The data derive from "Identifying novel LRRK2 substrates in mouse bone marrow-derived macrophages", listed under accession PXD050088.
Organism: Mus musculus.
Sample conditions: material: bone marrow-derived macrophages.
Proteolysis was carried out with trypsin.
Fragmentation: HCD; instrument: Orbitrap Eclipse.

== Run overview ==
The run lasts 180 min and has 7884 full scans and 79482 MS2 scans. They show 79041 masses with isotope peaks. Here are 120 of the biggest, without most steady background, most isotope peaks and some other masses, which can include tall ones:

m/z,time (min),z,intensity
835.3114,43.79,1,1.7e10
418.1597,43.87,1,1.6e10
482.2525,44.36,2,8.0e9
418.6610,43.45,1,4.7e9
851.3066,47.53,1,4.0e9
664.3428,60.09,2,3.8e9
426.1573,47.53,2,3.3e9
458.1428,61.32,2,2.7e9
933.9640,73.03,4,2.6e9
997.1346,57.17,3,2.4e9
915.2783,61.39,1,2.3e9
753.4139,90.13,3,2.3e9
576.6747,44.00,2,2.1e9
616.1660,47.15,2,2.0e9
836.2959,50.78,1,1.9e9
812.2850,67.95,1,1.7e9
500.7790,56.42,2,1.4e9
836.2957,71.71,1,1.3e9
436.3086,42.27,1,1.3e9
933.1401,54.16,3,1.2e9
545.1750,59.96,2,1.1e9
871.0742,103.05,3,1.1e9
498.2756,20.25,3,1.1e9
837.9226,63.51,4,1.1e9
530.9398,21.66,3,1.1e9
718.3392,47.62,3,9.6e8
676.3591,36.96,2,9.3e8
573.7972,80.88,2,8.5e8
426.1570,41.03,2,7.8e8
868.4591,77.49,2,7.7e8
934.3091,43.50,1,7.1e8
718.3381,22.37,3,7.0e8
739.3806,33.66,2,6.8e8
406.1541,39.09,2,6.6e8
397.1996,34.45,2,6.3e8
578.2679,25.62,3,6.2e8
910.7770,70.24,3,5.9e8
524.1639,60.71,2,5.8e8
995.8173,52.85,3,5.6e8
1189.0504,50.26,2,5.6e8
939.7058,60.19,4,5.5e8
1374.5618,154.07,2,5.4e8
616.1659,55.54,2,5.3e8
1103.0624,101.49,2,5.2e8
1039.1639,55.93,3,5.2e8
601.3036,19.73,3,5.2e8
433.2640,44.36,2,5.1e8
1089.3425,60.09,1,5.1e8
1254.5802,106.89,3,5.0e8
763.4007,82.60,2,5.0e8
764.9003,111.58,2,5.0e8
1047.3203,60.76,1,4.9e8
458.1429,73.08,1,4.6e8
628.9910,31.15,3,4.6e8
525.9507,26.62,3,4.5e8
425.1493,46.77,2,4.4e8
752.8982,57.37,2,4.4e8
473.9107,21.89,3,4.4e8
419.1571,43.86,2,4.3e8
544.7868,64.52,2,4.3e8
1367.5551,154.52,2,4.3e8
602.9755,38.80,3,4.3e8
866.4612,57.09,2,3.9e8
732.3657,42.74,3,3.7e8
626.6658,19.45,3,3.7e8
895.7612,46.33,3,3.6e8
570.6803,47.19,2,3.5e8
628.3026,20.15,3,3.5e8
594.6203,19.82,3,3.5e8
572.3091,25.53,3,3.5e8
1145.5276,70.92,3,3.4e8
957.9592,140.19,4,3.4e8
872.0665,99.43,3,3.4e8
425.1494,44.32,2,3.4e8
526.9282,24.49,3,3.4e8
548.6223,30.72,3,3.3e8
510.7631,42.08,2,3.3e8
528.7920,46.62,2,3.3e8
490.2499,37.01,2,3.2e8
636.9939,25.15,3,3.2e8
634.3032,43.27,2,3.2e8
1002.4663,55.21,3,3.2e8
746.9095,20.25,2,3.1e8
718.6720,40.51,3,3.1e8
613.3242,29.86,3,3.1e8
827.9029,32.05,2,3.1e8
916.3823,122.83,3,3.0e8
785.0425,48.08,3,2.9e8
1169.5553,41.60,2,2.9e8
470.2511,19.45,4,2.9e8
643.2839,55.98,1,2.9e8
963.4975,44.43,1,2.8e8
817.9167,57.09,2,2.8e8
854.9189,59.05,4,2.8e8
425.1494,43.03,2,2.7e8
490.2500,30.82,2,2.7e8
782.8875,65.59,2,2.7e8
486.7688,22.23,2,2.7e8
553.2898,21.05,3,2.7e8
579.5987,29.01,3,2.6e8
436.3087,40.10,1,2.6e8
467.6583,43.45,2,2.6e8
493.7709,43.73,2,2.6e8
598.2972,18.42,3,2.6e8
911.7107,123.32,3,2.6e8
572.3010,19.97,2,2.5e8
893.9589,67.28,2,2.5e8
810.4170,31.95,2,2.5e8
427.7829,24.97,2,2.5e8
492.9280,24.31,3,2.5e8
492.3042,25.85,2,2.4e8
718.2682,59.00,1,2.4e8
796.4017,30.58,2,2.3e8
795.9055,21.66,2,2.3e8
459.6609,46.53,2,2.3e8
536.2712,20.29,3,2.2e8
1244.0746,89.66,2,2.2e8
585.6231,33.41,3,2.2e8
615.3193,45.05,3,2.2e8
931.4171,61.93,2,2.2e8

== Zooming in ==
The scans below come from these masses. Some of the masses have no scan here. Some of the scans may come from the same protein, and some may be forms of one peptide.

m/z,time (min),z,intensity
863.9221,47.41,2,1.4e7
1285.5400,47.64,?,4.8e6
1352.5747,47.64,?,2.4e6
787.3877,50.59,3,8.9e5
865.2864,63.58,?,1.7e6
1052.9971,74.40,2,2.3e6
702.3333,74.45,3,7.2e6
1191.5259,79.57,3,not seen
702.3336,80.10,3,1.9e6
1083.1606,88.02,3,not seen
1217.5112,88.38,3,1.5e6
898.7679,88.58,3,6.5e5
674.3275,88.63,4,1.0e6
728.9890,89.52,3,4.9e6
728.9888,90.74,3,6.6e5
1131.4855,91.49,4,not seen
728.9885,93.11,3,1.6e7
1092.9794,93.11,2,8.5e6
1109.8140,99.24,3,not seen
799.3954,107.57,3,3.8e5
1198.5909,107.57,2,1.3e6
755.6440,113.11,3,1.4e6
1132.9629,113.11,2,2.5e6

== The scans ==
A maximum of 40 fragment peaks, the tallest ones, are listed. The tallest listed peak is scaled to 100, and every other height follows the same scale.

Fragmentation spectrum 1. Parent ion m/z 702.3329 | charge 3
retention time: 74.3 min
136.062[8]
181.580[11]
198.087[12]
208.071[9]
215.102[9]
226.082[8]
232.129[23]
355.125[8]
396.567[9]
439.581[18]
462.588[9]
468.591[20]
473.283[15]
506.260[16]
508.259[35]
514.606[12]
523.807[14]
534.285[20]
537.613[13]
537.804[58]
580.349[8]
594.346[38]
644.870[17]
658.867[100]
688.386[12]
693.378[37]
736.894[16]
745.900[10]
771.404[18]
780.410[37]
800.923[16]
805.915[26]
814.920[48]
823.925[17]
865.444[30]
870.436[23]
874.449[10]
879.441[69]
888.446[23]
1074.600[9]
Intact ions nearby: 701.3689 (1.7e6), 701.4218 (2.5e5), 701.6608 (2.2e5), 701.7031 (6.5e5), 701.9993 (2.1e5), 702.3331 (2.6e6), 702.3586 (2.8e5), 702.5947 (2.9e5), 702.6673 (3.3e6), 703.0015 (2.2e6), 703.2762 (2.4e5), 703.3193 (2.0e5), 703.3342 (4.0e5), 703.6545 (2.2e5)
Likeliest peptide: [+304.2071]-FRISHELES[+79.9663]SSSEVN, probability 85%; alternatively [+304.2071]-FRISHELESS[+79.9663]SSEVN, probability 5%; alternatively [+304.2071]-FRISHELESSS[+79.9663]SEVN, probability 5%
The doubt is over which residue is modified.
From: Osteopontin (Spp1, P10923)
Peak annotations under the best match:
ion	m/z
y2-NH3	215.102
y2	232.129
b5++	473.283
b6++	537.804
b7++	594.346
b8++	658.867
b9-H3PO4++	693.378
b10-H3PO4++	736.894
b11-H3PO4++	780.410
b12-H3PO4++	823.925
b13-H3PO4++	888.446
b6	1074.600

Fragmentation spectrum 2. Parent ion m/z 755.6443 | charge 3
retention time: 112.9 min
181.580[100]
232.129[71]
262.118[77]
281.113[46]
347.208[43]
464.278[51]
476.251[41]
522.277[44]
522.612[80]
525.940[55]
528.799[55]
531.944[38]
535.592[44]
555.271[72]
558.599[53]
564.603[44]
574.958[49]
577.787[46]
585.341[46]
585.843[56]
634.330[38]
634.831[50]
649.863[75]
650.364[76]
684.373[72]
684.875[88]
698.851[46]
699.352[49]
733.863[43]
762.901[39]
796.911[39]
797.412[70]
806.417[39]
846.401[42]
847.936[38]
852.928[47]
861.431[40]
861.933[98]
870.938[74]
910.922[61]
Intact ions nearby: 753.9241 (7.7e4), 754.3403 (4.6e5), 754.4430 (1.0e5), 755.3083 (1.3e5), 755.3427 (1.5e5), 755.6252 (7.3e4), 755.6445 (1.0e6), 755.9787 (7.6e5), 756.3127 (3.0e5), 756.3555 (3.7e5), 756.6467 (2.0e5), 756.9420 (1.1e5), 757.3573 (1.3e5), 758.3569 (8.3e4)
Likeliest peptide: [+304.2071]-FRIS[+79.9663]HELESS[+79.9663]S[+79.9663]SEVN, probability 20%; alternatively [+304.2071]-FRIS[+79.9663]HELESS[+79.9663]SS[+79.9663]EVN, probability 15%; alternatively [+304.2071]-FRIS[+79.9663]HELESSS[+79.9663]S[+79.9663]EVN, probability 15%; alternatively [+304.2071]-FRIS[+79.9663]HELES[+79.9663]SS[+79.9663]SEVN, probability 10%
The doubt is over which residue is modified.
From: Osteopontin (Spp1, P10923), if the peptide is right
Peak annotations under the best match:
ion	m/z
y2	232.129
b5-H3PO4++	464.278
b6-H3PO4++	528.799
b6++	577.787
b7-H3PO4++	585.341
b7-H3PO4++ iso1	585.843
b7++	634.330
b7++ iso1	634.831
b8-H3PO4++	649.863
b8-H3PO4++ iso1	650.364
b8++	698.851
b8++ iso1	699.352
b9-NH3++	733.863

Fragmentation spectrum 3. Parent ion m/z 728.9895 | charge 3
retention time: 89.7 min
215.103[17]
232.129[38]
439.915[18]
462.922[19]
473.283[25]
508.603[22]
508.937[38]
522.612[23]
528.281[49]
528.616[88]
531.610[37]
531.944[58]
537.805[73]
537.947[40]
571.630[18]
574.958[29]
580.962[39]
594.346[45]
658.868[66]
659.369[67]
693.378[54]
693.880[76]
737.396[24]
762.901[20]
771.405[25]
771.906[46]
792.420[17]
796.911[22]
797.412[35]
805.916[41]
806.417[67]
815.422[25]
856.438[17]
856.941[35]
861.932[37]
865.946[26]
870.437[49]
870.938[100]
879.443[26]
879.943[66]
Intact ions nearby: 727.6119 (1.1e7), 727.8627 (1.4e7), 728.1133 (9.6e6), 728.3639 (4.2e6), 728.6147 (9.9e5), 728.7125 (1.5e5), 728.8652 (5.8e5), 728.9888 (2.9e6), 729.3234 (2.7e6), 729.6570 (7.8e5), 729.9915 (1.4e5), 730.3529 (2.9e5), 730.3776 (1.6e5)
Likeliest peptide: [+304.2071]-FRISHELES[+79.9663]SS[+79.9663]SEVN, probability 35%; alternatively [+304.2071]-FRISHELES[+79.9663]SSS[+79.9663]EVN, probability 25%; alternatively [+304.2071]-FRISHELES[+79.9663]S[+79.9663]SSEVN, probability 20%
The doubt is over which residue is modified.
From: Osteopontin (Spp1, P10923), if the peptide is right
Peak annotations under the best match:
ion	m/z
y2-NH3	215.103
y2	232.129
b5++	473.283
b6++	537.805
b7++	594.346
b8++	658.868
b8++ iso1	659.369
b9-H3PO4++	693.378
b9-H3PO4++ iso1	693.880

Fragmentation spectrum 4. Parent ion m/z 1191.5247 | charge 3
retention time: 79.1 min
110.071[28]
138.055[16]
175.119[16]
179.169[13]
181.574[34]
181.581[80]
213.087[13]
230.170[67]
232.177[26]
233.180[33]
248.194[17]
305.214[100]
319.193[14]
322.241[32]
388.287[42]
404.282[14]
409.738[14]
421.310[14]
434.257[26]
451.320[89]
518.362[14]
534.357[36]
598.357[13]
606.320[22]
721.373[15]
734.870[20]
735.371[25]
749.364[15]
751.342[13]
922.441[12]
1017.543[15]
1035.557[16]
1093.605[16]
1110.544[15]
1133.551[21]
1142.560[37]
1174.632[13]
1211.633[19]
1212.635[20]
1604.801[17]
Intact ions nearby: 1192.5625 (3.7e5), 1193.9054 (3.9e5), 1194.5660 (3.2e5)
Likeliest peptide: [+304.2071]-SRSFQVSDEQYPDATDEDLT[+79.9663]S[+79.9663]HM[+15.9949]K[+304.2071] via the M+2 peak, probability 25%; alternatively [+304.2071]-SRSFQVSDEQYPDAT[+79.9663]DEDLTS[+79.9663]HM[+15.9949]K[+304.2071] via the M+2 peak, probability 20%; alternatively [+304.2071]-SRSFQVSDEQYPDAT[+79.9663]DEDLT[+79.9663]SHM[+15.9949]K[+304.2071] via the M+2 peak, probability 10%
The doubt is over which residue is modified.
From: Osteopontin (Spp1, P10923), if the peptide is right
Peak annotations under the best match:
ion	m/z
imm H	110.071
intact tag	305.214
y1	451.320
y2-CH4SO	534.357
y2	598.357
b8++	606.320
b10++	734.870
b10++ iso1	735.371
b13++	922.441
b8	1211.633
b8 iso1	1212.635

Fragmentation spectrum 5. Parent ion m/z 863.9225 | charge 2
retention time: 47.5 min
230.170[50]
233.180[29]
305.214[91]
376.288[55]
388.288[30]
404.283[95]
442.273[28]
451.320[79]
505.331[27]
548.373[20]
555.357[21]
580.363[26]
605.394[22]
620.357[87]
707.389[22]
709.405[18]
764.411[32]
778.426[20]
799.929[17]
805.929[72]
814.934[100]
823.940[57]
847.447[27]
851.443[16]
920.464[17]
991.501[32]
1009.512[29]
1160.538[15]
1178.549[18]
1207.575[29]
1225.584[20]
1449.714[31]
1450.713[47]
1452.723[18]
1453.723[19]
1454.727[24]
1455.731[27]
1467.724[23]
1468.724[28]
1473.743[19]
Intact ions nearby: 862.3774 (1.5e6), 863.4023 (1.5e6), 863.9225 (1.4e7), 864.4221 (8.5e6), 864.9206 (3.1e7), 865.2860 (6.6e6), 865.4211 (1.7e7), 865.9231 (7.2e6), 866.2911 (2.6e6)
Likeliest peptide: [+304.2071]-VTDSGSS[+79.9663]EEK[+304.2071], probability 99%
From: Osteopontin (Spp1, P10923)
Peak annotations:
ion	m/z
intact tag	305.214
a1	376.288
b1	404.283
y1	451.320
b2	505.331
y2	580.363
b3	620.357
b4	707.389
y3	709.405
b5	764.411
y4-H3PO4	778.426
precursor-H3PO4++	814.934
b6	851.443
b7-H3PO4	920.464
y7-H3PO4	1009.512
b9-H3PO4	1178.549
y9-H3PO4	1225.584

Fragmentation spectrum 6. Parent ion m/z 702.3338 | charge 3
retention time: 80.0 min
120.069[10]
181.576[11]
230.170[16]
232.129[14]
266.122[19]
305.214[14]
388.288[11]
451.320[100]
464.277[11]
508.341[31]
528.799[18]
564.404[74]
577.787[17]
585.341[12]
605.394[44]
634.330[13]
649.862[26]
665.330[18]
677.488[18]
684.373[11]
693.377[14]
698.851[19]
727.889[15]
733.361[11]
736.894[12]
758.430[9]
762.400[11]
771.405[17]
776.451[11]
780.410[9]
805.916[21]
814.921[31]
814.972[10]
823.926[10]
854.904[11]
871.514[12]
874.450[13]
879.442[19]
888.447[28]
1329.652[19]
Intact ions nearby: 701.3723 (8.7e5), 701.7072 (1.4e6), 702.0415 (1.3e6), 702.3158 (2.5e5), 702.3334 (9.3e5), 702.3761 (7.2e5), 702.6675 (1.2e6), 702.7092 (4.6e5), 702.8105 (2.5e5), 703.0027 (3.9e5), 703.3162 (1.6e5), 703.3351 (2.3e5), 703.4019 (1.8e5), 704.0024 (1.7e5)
Likeliest peptide: [+304.2071]-FRIS[+79.9663]HELESSSSEVN, probability 99%
From: Osteopontin (Spp1, P10923)
Peak annotations:
ion	m/z
y2	232.129
intact tag	305.214
b5-H3PO4++	464.277
b6-H3PO4++	528.799
b6++	577.787
b7-H3PO4++	585.341
b7++	634.330
b8-H3PO4++	649.862
b9-H3PO4++	693.377
b8++	698.851
b9-H2O++	733.361
b10-H3PO4++	736.894
b11-H3PO4++	780.410
b12-H3PO4++	823.926
b13-H3PO4++	888.447

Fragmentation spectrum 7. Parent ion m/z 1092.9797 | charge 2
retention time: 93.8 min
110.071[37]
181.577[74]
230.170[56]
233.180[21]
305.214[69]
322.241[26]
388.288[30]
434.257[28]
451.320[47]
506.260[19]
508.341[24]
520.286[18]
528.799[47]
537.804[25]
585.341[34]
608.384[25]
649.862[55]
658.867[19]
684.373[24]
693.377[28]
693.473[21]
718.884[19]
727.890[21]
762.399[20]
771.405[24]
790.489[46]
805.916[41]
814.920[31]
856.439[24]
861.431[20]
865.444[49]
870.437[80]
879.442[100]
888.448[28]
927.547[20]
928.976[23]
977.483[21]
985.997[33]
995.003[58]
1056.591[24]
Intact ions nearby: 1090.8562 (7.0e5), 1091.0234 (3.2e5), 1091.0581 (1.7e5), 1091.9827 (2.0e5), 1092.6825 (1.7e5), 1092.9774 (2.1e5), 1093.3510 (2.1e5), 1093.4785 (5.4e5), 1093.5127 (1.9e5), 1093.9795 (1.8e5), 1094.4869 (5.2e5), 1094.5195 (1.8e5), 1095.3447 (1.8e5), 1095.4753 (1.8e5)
Likeliest peptide: [+304.2071]-FRIS[+79.9663]HELESSSS[+79.9663]EVN, probability 55%; alternatively [+304.2071]-FRIS[+79.9663]HELESSS[+79.9663]SEVN, probability 25%; alternatively [+304.2071]-FRIS[+79.9663]HELESS[+79.9663]SSEVN, probability 20%
The doubt is over which residue is modified.
From: Osteopontin (Spp1, P10923)
Peak annotations under the best match:
ion	m/z
imm H	110.071
intact tag	305.214
b7-H3PO4++	585.341
b2	608.384
b8-H3PO4++	649.862
b9-H3PO4++	693.377
a3	693.473
b4-H3PO4	790.489
b5-H3PO4	927.547
b6-H3PO4	1056.591

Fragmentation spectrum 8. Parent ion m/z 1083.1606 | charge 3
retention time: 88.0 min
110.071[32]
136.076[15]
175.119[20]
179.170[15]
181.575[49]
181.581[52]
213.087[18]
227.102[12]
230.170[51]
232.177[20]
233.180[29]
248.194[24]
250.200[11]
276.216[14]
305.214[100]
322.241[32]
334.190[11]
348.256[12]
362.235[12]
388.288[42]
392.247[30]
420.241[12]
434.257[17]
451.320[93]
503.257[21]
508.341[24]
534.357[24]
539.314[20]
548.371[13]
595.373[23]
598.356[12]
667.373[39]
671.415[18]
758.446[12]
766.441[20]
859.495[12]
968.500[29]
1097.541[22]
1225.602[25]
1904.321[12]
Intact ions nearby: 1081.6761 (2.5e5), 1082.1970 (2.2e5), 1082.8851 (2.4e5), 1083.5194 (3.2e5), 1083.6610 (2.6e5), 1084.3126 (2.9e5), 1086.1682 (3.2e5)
Likeliest peptide: [+304.2071]-SFQVSDEQYPDATDEDLTS[+79.9663]HM[+15.9949]K[+304.2071], probability 45%; alternatively [+304.2071]-SFQVSDEQYPDATDEDLT[+79.9663]SHM[+15.9949]K[+304.2071], probability 25%; alternatively [+304.2071]-SFQVSDEQY[+79.9663]PDATDEDLTSHM[+15.9949]K[+304.2071], probability 10%; alternatively [+304.2071]-SFQVSDEQYPDAT[+79.9663]DEDLTSHM[+15.9949]K[+304.2071], probability 10%
The doubt is over which residue is modified.
From: Osteopontin (Spp1, P10923)
Peak annotations under the best match:
ion	m/z
imm H	110.071
imm Y	136.076
intact tag	305.214
b1	392.247
y1	451.320
y2-CH4SO	534.357
b2	539.314
y2	598.356
b3	667.373
y3-CH4SO	671.415
b4	766.441
b6	968.500
b7	1097.541
b8	1225.602

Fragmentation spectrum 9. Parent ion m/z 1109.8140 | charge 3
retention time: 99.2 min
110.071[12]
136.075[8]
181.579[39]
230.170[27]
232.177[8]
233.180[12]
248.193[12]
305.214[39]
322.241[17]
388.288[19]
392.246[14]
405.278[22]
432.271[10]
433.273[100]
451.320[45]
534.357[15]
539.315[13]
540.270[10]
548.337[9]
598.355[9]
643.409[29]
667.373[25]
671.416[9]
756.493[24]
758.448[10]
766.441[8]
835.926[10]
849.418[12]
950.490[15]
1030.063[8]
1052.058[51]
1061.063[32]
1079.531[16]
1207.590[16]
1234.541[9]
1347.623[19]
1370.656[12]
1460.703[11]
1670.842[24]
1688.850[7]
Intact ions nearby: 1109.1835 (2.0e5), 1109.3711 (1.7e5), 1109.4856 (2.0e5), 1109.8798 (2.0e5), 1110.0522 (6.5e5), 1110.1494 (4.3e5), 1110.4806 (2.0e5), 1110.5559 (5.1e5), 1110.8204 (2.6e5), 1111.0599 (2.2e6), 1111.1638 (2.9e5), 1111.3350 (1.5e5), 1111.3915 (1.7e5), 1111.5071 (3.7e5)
Likeliest peptide: [+304.2071]-SFQVS[+79.9663]DEQYPDATDEDLTS[+79.9663]HM[+15.9949]K[+304.2071], probability 55%; alternatively [+304.2071]-SFQVS[+79.9663]DEQYPDATDEDLT[+79.9663]SHM[+15.9949]K[+304.2071], probability 25%; alternatively [+304.2071]-SFQVS[+79.9663]DEQYPDAT[+79.9663]DEDLTSHM[+15.9949]K[+304.2071], probability 10%
The doubt is over which residue is modified.
From: Osteopontin (Spp1, P10923)
Peak annotations under the best match:
ion	m/z
imm H	110.071
imm Y	136.075
intact tag	305.214
b1	392.246
y1	451.320
y2-CH4SO	534.357
b2	539.315
y2	598.355
b3	667.373
y3-CH4SO	671.416
b4	766.441
b6-H3PO4	950.490
b7-H3PO4	1079.531
b8-H3PO4	1207.590
b9-H3PO4	1370.656

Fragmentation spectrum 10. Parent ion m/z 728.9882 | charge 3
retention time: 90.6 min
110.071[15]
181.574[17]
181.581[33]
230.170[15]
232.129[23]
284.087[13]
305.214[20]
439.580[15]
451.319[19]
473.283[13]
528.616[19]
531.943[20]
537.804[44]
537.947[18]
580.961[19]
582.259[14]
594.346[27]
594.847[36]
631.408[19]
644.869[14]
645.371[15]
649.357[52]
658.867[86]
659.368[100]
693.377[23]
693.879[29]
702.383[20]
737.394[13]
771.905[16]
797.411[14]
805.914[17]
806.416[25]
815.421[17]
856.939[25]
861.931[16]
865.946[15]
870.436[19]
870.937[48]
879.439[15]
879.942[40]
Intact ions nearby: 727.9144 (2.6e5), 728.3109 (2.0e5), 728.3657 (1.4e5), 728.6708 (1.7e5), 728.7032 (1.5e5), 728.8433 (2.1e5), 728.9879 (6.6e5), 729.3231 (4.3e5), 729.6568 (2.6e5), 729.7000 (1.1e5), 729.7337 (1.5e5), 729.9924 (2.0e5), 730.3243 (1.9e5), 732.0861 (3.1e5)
Likeliest peptide: [+304.2071]-FRISHELESSS[+79.9663]S[+79.9663]EVN, probability 25%; alternatively [+304.2071]-FRISHELESS[+79.9663]SS[+79.9663]EVN, probability 20%; alternatively [+304.2071]-FRISHELESS[+79.9663]S[+79.9663]SEVN, probability 15%; alternatively [+304.2071]-FRISHELES[+79.9663]SSS[+79.9663]EVN, probability 10%
The doubt is over which residue is modified.
From: Osteopontin (Spp1, P10923), if the peptide is right
Peak annotations under the best match:
ion	m/z
imm H	110.071
y2	232.129
intact tag	305.214
b5++	473.283
b6++	537.804
b7++	594.346
b7++ iso1	594.847
b8++	658.867
b8++ iso1	659.368
b9-H2O++	693.377
b9-H2O++ iso1	693.879
b9++	702.383

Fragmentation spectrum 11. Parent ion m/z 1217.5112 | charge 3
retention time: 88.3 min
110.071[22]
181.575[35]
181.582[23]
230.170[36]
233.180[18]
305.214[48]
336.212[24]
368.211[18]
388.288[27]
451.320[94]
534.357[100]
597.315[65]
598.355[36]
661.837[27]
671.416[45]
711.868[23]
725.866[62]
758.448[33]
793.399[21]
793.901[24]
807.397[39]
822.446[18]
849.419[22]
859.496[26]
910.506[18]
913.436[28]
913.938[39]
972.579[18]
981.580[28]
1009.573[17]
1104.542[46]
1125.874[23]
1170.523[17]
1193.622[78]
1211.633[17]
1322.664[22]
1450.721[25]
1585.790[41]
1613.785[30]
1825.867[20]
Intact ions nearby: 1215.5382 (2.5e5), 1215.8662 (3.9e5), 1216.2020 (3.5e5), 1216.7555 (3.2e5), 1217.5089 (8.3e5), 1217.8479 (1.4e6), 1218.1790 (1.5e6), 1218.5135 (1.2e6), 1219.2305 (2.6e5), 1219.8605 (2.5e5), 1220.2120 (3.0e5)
Likeliest peptide: [+304.2071]-SRSFQVS[+79.9663]DEQYPDAT[+79.9663]DEDLT[+79.9663]SHM[+15.9949]K[+304.2071], probability 80%; alternatively [+304.2071]-SRSFQVS[+79.9663]DEQYPDATDEDLT[+79.9663]S[+79.9663]HM[+15.9949]K[+304.2071], probability 5%
The doubt is over which residue is modified.
From: Osteopontin (Spp1, P10923)
Peak annotations under the best match:
ion	m/z
imm H	110.071
intact tag	305.214
y3-CH4SO++	336.212
y3++	368.211
y1	451.320
y2-CH4SO	534.357
b8-H3PO4++	597.315
y2	598.355
b9-H3PO4++	661.837
y3-CH4SO	671.416
b10-H3PO4++	725.866
y4-CH4SO	758.448
b11-H3PO4++	807.397
y4	822.446
b5	910.506
b13-H3PO4++	913.436
b13-H3PO4++ iso1	913.938
a6	981.580
b6	1009.573
b8-H3PO4	1193.622
b9-H3PO4	1322.664
b10-H3PO4	1450.721
b11-H3PO4	1613.785
b13-H3PO4	1825.867

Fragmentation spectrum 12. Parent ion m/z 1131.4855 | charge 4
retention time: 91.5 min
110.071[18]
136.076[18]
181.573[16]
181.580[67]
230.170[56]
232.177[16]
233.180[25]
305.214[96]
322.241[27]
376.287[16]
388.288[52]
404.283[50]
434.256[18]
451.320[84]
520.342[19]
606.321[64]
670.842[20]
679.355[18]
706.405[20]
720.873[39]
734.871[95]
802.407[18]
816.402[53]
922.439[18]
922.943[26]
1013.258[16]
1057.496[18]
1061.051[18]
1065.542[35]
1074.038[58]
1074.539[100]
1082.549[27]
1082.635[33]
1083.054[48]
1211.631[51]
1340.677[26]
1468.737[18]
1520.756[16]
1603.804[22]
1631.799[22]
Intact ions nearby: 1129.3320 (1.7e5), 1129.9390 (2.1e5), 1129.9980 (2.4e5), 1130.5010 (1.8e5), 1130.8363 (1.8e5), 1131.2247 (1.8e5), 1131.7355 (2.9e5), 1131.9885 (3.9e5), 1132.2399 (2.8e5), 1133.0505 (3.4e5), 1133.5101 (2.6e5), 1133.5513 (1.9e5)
Likeliest peptide: [+304.2071]-SRSFQVSDEQYPDATDEDLT[+79.9663]S[+79.9663]HM[+15.9949]K[+304.2071]S[+79.9663]GES[+79.9663]K[+304.2071], probability 30%; alternatively [+304.2071]-SRSFQVSDEQYPDAT[+79.9663]DEDLTS[+79.9663]HM[+15.9949]K[+304.2071]S[+79.9663]GES[+79.9663]K[+304.2071], probability 25%; alternatively [+304.2071]-SRSFQVSDEQYPDAT[+79.9663]DEDLT[+79.9663]SHM[+15.9949]K[+304.2071]S[+79.9663]GES[+79.9663]K[+304.2071], probability 15%; alternatively [+304.2071]-SRSFQVSDEQYPDAT[+79.9663]DEDLT[+79.9663]S[+79.9663]HM[+15.9949]K[+304.2071]SGES[+79.9663]K[+304.2071], probability 15%
The doubt is over which residue is modified.
From: Osteopontin (Spp1, P10923)
Peak annotations under the best match:
ion	m/z
imm H	110.071
imm Y	136.076
intact tag	305.214
y1	451.320
y2-H3PO4	520.342
b8++	606.321
b9++	670.842
y4-H3PO4	706.405
b10++	734.871
b11++	816.402
b13++	922.439
b13++ iso1	922.943
b8	1211.631
b9	1340.677
b10	1468.737
a11	1603.804
b11	1631.799

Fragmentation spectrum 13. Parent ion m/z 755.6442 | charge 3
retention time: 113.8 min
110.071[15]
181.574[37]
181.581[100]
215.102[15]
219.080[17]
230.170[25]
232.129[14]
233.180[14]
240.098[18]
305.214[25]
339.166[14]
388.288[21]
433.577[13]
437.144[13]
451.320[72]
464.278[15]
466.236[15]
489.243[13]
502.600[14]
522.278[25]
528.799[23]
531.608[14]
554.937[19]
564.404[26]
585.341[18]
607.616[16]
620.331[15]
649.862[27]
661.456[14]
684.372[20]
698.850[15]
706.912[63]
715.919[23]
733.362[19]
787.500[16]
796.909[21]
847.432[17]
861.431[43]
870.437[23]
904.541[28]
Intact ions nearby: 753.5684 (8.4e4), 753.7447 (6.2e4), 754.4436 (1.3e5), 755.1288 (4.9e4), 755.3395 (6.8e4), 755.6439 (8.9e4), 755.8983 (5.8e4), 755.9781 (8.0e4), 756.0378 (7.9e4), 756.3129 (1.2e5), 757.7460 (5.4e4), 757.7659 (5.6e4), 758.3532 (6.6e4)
Likeliest peptide: [+304.2071]-FRIS[+79.9663]HELES[+79.9663]SSS[+79.9663]EVN, probability 30%; alternatively [+304.2071]-FRIS[+79.9663]HELES[+79.9663]SS[+79.9663]SEVN, probability 25%; alternatively [+304.2071]-FRIS[+79.9663]HELES[+79.9663]S[+79.9663]SSEVN, probability 15%; alternatively [+304.2071]-FRIS[+79.9663]HELESS[+79.9663]SS[+79.9663]EVN, probability 5%
The doubt is over which residue is modified.
From: Osteopontin (Spp1, P10923), if the peptide is right
Peak annotations under the best match:
ion	m/z
imm H	110.071
y2-NH3	215.102
y2	232.129
intact tag	305.214
b5-H3PO4++	464.278
b6-H3PO4++	528.799
b7-H3PO4++	585.341
b8-H3PO4++	649.862
b8++	698.850
b9-H3PO4++	733.362

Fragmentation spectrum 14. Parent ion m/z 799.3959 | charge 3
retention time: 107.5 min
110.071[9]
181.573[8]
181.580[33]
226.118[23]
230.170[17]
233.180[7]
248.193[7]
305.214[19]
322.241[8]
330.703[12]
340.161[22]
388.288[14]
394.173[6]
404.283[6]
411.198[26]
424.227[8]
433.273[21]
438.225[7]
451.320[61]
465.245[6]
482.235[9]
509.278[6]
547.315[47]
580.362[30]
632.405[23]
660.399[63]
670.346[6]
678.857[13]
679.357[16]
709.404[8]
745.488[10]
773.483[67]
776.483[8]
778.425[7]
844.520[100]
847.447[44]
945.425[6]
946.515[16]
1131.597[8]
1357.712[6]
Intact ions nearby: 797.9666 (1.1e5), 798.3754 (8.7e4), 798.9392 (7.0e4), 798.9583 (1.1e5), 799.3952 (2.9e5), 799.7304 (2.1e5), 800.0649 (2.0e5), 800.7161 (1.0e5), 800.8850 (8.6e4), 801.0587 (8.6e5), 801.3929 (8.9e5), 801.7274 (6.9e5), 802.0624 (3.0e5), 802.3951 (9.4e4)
Likeliest peptide: [+304.2071]-QNLLAPQNAVS[+79.9663]S[+79.9663]EEK[+304.2071], probability 99%
From: Osteopontin (Spp1, P10923)
Peak annotations:
ion	m/z
internal PQ	226.118
intact tag	305.214
internal PQN	340.161
internal APQN	411.198
b1	433.273
y1	451.320
b2	547.315
y2	580.362
a3	632.405
b3	660.399
y3	709.404
a4	745.488
b4	773.483
y4-H3PO4	778.425
b5	844.520
y5-H3PO4	945.425

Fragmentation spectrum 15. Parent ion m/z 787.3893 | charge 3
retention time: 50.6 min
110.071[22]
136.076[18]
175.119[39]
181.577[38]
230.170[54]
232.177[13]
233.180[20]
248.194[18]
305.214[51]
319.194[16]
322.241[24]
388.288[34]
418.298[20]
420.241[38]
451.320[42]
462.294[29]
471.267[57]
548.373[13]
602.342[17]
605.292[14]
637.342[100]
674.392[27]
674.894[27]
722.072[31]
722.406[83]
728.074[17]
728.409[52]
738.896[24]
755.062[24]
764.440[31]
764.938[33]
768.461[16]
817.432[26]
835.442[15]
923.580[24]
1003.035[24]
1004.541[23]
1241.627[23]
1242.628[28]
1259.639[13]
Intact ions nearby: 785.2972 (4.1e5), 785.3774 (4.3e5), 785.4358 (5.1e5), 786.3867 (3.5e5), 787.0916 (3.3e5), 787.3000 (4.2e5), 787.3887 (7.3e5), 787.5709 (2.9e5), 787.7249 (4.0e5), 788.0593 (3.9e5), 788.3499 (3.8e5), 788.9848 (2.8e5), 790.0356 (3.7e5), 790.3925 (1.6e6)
Likeliest peptide: [+304.2071]-DAK[+304.2071]PPTEPT[+79.9663]PS[+79.9663]PQAR, probability 45%; alternatively [+304.2071]-DAK[+304.2071]PPT[+79.9663]EPTPS[+79.9663]PQAR, probability 45%
The doubt is over which residue is modified.
From: P2Y purinoceptor 2 (P2ry2, P35383)
Peak annotations under the best match:
ion	m/z
y1	175.119
intact tag	305.214
b1	420.241
b3++	462.294
y4	471.267
y6-H3PO4	637.342
b7++	674.392
b7++ iso1	674.894
b9-H3PO4++	764.440
b9-H3PO4++ iso1	764.938
b3	923.580

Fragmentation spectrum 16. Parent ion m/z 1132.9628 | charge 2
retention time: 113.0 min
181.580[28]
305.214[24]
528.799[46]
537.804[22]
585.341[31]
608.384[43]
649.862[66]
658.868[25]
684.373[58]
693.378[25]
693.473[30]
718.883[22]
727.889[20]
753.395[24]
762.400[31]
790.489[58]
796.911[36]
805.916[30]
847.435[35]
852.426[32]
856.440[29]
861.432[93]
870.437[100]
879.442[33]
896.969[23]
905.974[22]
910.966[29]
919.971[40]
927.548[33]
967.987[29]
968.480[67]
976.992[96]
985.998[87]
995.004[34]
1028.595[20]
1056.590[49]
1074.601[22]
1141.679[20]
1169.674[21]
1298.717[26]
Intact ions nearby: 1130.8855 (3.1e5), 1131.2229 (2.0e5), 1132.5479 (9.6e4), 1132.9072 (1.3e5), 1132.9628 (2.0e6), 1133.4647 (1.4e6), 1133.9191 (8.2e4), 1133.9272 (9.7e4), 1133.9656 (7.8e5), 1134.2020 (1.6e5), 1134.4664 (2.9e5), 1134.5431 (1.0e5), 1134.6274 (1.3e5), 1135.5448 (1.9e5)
Likeliest peptide: [+304.2071]-FRIS[+79.9663]HELESSS[+79.9663]S[+79.9663]EVN, probability 35%; alternatively [+304.2071]-FRIS[+79.9663]HELESS[+79.9663]SS[+79.9663]EVN, probability 25%; alternatively [+304.2071]-FRIS[+79.9663]HELESS[+79.9663]S[+79.9663]SEVN, probability 15%
The doubt is over which residue is modified.
From: Osteopontin (Spp1, P10923), if the peptide is right
Peak annotations under the best match:
ion	m/z
intact tag	305.214
b7-H3PO4++	585.341
b2	608.384
b8-H3PO4++	649.862
b9-H3PO4++	693.378
a3	693.473
b4-H3PO4	790.489
b5-H3PO4	927.548
b6-H3PO4	1056.590
b7-H3PO4	1169.674
b8-H3PO4	1298.717

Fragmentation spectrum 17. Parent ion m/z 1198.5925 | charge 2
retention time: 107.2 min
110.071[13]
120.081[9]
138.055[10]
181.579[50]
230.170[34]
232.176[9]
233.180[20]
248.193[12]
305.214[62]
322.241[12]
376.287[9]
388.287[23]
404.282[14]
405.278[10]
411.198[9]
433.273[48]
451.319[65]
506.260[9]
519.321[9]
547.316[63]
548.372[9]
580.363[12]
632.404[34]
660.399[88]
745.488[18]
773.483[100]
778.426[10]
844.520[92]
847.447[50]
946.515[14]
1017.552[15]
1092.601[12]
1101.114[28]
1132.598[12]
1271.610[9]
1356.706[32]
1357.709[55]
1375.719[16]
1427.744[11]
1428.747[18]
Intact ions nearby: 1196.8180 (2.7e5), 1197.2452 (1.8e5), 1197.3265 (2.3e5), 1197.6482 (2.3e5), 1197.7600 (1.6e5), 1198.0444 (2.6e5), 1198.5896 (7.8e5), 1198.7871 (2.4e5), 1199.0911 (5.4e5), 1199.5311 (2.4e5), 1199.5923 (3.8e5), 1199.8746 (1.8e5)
The same neutral mass as scan 14, in a different charge state and at about the same time. Recurring here: scan 14's b1, b2, b3, b4, b5, y1 and y2.
Likeliest peptide: [+304.2071]-QNLLAPQNAVS[+79.9663]S[+79.9663]EEK[+304.2071], probability 99%
From: Osteopontin (Spp1, P10923)
Peak annotations:
ion	m/z
intact tag	305.214
a1	405.278
internal APQN	411.198
b1	433.273
y1	451.319
a2	519.321
b2	547.316
y2	580.363
a3	632.404
b3	660.399
a4	745.488
b4	773.483
y4-H3PO4	778.426
b5	844.520

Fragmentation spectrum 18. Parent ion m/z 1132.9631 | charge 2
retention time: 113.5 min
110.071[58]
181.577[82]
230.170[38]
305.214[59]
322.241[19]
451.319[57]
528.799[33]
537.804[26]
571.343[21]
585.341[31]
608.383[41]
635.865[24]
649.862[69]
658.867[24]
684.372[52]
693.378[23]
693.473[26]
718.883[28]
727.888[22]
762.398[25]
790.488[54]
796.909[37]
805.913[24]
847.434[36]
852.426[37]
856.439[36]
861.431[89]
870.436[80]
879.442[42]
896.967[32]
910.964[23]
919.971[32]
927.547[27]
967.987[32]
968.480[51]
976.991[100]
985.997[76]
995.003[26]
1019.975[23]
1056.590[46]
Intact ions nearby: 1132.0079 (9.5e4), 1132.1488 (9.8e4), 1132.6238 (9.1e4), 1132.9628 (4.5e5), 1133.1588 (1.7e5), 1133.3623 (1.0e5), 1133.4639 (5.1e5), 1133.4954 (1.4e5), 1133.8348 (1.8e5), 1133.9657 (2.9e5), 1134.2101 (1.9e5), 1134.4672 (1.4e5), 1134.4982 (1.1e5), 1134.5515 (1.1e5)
Likeliest peptide: [+304.2071]-FRIS[+79.9663]HELESSS[+79.9663]S[+79.9663]EVN, probability 35%; alternatively [+304.2071]-FRIS[+79.9663]HELESS[+79.9663]SS[+79.9663]EVN, probability 20%; alternatively [+304.2071]-FRIS[+79.9663]HELESS[+79.9663]S[+79.9663]SEVN, probability 10%
The doubt is over which residue is modified.
From: Osteopontin (Spp1, P10923), if the peptide is right
Peak annotations under the best match:
ion	m/z
imm H	110.071
intact tag	305.214
b7-H3PO4++	585.341
b2	608.383
b8-H3PO4++	649.862
b9-H3PO4++	693.378
a3	693.473
b4-H3PO4	790.488
b5-H3PO4	927.547
b6-H3PO4	1056.590

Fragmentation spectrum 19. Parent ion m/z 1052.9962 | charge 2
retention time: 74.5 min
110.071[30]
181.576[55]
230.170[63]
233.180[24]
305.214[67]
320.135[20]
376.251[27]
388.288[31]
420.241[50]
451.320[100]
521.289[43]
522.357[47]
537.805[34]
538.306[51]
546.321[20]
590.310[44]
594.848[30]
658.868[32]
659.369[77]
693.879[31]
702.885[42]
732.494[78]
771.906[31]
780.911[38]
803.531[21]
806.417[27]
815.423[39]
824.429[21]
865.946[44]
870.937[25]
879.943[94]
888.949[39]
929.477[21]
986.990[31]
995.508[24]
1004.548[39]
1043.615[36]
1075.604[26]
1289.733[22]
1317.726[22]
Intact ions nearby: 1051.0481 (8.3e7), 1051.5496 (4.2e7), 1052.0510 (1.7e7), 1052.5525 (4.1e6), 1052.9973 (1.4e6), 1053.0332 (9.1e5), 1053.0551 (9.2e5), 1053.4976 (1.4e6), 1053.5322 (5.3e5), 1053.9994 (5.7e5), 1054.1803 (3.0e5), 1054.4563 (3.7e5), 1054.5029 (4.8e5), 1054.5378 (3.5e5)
Likeliest peptide: [+304.2071]-FRISHELESSSS[+79.9663]EVN, probability 20%; alternatively [+304.2071]-FRISHELESS[+79.9663]SSEVN, probability 15%; alternatively [+304.2071]-FRISHELESSS[+79.9663]SEVN, probability 15%; alternatively [+304.2071]-FRISHELES[+79.9663]SSSEVN, probability 15%
The doubt is over which residue is modified.
From: Osteopontin (Spp1, P10923), if the peptide is right
Peak annotations under the best match:
ion	m/z
imm H	110.071
intact tag	305.214
b8++	658.868
b9-NH3++	693.879
b11-NH3++	780.911

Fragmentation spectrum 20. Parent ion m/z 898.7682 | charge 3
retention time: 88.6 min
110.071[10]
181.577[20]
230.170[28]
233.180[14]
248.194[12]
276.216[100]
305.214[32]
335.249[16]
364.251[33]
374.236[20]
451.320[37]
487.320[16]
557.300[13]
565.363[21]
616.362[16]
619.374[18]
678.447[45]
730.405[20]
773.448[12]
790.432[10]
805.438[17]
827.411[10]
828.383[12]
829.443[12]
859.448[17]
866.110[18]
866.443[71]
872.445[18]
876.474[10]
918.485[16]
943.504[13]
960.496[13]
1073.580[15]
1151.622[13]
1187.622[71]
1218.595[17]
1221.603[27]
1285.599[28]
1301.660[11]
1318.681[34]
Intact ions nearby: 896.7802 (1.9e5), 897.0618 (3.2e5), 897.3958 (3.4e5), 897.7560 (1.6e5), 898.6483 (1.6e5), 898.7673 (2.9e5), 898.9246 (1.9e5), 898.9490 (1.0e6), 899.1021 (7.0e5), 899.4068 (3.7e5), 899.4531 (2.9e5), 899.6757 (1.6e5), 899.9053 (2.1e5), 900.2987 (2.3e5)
Likeliest peptide: [+304.2071]-HDS[+79.9663]GAADLERVTDYAEEK[+304.2071], probability 55%
From: Huntingtin-interacting protein K (Hypk, Q9CR41), if the peptide is right
Peak annotations:
ion	m/z
imm H	110.071
intact tag	305.214
y1	451.320
b2	557.300
b13-H3PO4++	827.411
precursor-H3PO4+++	866.110
y5	943.504

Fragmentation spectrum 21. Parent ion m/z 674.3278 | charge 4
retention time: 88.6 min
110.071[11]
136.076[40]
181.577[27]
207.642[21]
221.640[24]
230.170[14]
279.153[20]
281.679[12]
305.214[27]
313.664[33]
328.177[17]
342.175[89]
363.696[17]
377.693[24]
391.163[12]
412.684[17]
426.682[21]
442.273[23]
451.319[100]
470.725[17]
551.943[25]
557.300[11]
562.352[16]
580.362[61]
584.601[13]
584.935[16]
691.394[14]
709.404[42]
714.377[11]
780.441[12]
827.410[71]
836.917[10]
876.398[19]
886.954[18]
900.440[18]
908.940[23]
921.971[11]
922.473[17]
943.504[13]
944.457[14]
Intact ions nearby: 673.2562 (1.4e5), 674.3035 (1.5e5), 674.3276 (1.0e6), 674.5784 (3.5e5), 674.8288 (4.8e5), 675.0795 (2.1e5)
Likeliest peptide: [+304.2071]-HDS[+79.9663]GAADLERVTDYAEEK[+304.2071], probability 99%
From: Huntingtin-interacting protein K (Hypk, Q9CR41)
Peak annotations:
ion	m/z
imm H	110.071
imm Y	136.076
b1++	221.640
b2++	279.153
y2-H2O++	281.679
intact tag	305.214
b3-H3PO4++	313.664
b4-H3PO4++	342.175
b5-H3PO4++	377.693
b4++	391.163
b5++	426.682
b1	442.273
y1	451.319
b7-H3PO4++	470.725
b2	557.300
y2-H2O	562.352
y2	580.362
b13+++	584.601
b13+++ iso1	584.935
y3-H2O	691.394
y3	709.404
y4	780.441
b13-H3PO4++	827.410
b13++	876.398
b14-H3PO4++	908.940
y13++	921.971
y13++ iso1	922.473
y5	943.504
b15-H3PO4++	944.457

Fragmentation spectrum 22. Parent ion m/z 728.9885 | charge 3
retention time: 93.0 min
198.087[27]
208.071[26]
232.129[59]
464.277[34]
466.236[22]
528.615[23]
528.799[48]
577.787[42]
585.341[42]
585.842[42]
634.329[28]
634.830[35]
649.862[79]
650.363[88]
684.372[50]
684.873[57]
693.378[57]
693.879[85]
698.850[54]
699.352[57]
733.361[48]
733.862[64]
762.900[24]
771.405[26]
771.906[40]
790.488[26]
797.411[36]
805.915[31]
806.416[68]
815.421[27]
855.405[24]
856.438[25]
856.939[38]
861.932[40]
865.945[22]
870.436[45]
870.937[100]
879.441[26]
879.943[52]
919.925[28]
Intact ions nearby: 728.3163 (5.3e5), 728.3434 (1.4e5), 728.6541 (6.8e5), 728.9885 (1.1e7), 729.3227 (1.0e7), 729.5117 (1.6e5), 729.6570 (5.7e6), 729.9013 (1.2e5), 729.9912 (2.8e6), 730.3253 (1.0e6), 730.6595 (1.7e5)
Likeliest peptide: [+304.2071]-FRIS[+79.9663]HELESSS[+79.9663]SEVN, probability 35%; alternatively [+304.2071]-FRIS[+79.9663]HELESSSS[+79.9663]EVN, probability 25%; alternatively [+304.2071]-FRIS[+79.9663]HELES[+79.9663]SSSEVN, probability 20%; alternatively [+304.2071]-FRIS[+79.9663]HELESS[+79.9663]SSEVN, probability 20%
The doubt is over which residue is modified.
From: Osteopontin (Spp1, P10923)
Peak annotations under the best match:
ion	m/z
y2	232.129
b5-H3PO4++	464.277
b6-H3PO4++	528.799
b6++	577.787
b7-H3PO4++	585.341
b7-H3PO4++ iso1	585.842
b7++	634.329
b7++ iso1	634.830
b8-H3PO4++	649.862
b8-H3PO4++ iso1	650.363
b9-H3PO4++	693.378
b9-H3PO4++ iso1	693.879
b8++	698.850
b8++ iso1	699.352
b9-H2O++	733.361
b9-NH3++	733.862
b4-H3PO4	790.488

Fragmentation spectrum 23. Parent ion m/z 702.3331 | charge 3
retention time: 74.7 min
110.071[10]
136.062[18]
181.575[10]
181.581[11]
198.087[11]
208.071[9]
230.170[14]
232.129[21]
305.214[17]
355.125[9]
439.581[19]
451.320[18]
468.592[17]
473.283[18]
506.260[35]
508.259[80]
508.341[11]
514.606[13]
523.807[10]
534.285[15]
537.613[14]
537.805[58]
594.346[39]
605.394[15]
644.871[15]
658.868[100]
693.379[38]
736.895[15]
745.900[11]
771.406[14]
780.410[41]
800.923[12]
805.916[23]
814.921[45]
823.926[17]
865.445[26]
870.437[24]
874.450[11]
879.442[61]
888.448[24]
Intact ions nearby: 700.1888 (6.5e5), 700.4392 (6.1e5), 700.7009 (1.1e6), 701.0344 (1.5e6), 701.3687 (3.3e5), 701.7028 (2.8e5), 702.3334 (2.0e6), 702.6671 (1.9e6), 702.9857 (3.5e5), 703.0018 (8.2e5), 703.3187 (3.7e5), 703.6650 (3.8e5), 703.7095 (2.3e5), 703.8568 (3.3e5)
The same precursor as scan 1 and at about the same time. Recurring here: scan 1's b5++, b6++, b7++, b8++ and y2.
Likeliest peptide: [+304.2071]-FRISHELES[+79.9663]SSSEVN, probability 85%; alternatively [+304.2071]-FRISHELESS[+79.9663]SSEVN, probability 10%; alternatively [+304.2071]-FRISHELESSS[+79.9663]SEVN, probability 5%
The doubt is over which residue is modified.
From: Osteopontin (Spp1, P10923)
Peak annotations under the best match:
ion	m/z
imm H	110.071
y2	232.129
intact tag	305.214
b5++	473.283
b6++	537.805
b7++	594.346
b8++	658.868
b9-H3PO4++	693.379
b10-H3PO4++	736.895
b11-H3PO4++	780.410
b12-H3PO4++	823.926
b13-H3PO4++	888.448

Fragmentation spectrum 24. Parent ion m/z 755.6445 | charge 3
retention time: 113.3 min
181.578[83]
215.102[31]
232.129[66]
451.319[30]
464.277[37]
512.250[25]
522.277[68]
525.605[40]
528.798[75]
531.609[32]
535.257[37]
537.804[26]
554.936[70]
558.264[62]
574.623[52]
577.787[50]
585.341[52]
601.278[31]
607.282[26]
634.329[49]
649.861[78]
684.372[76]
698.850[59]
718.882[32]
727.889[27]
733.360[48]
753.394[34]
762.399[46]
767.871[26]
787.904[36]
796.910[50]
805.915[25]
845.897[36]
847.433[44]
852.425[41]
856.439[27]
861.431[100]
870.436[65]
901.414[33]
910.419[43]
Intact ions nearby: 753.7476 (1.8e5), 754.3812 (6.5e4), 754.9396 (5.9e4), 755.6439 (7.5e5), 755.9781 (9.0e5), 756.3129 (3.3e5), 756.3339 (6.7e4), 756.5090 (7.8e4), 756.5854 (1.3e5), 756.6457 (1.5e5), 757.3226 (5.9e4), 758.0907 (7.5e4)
Likeliest peptide: not identified

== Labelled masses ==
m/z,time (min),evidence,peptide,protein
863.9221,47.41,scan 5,[+304.2071]-VTDSGSS[+79.9663]EEK[+304.2071],Spp1
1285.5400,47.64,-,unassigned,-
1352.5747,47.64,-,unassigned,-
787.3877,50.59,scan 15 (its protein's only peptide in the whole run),[+304.2071]-DAK[+304.2071]PPTEPT[+79.9663]PS[+79.9663]PQAR (site uncertain),P2ry2 (rests on one peptide)
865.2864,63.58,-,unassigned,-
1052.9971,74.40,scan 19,[+304.2071]-FRISHELESSSS[+79.9663]EVN (only a guess),"Spp1, if the peptide is right"
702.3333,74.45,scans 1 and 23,[+304.2071]-FRISHELES[+79.9663]SSSEVN (site uncertain),Spp1
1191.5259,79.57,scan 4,[+304.2071]-SRSFQVSDEQYPDATDEDLT[+79.9663]S[+79.9663]HM[+15.9949]K[+304.2071] via the M+2 peak (only a guess),"Spp1, if the peptide is right"
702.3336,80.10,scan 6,[+304.2071]-FRIS[+79.9663]HELESSSSEVN,Spp1
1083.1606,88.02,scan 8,[+304.2071]-SFQVSDEQYPDATDEDLTS[+79.9663]HM[+15.9949]K[+304.2071] (site uncertain),Spp1
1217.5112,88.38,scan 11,[+304.2071]-SRSFQVS[+79.9663]DEQYPDAT[+79.9663]DEDLT[+79.9663]SHM[+15.9949]K[+304.2071] (site uncertain),Spp1
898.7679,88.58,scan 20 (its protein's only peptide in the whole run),[+304.2071]-HDS[+79.9663]GAADLERVTDYAEEK[+304.2071] (uncertain),"Hypk, if the peptide is right (rests on one peptide)"
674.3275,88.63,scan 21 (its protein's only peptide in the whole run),[+304.2071]-HDS[+79.9663]GAADLERVTDYAEEK[+304.2071],Hypk (rests on one peptide)
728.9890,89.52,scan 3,[+304.2071]-FRISHELES[+79.9663]SS[+79.9663]SEVN (only a guess),"Spp1, if the peptide is right"
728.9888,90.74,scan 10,[+304.2071]-FRISHELESSS[+79.9663]S[+79.9663]EVN (only a guess),"Spp1, if the peptide is right"
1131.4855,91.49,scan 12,[+304.2071]-SRSFQVSDEQYPDATDEDLT[+79.9663]S[+79.9663]HM[+15.9949]K[+304.2071]S[+79.9663]GES[+79.9663]K[+304.2071] (site uncertain),Spp1
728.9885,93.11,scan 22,[+304.2071]-FRIS[+79.9663]HELESSS[+79.9663]SEVN (site uncertain),Spp1
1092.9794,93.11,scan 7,[+304.2071]-FRIS[+79.9663]HELESSSS[+79.9663]EVN (site uncertain),Spp1
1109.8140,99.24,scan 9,[+304.2071]-SFQVS[+79.9663]DEQYPDATDEDLTS[+79.9663]HM[+15.9949]K[+304.2071] (site uncertain),Spp1
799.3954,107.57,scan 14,[+304.2071]-QNLLAPQNAVS[+79.9663]S[+79.9663]EEK[+304.2071],Spp1
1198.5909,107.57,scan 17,[+304.2071]-QNLLAPQNAVS[+79.9663]S[+79.9663]EEK[+304.2071],Spp1
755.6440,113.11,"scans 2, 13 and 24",[+304.2071]-FRIS[+79.9663]HELES[+79.9663]SSS[+79.9663]EVN (only a guess),"Spp1, if the peptide is right"
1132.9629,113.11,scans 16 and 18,[+304.2071]-FRIS[+79.9663]HELESSS[+79.9663]S[+79.9663]EVN (only a guess),"Spp1, if the peptide is right"

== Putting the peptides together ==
- Scans 1, 5, 6, 7, 8, 9, 11, 12, 14, 17, 22 and 23: 6 peptides of Osteopontin (Spp1, P10923). These scans cover residues 21-30, 51-65, 156-184 and 280-294 of its 294 residues. Scans 2, 3, 4, 10, 13, 16, 18 and 19 may belong here too.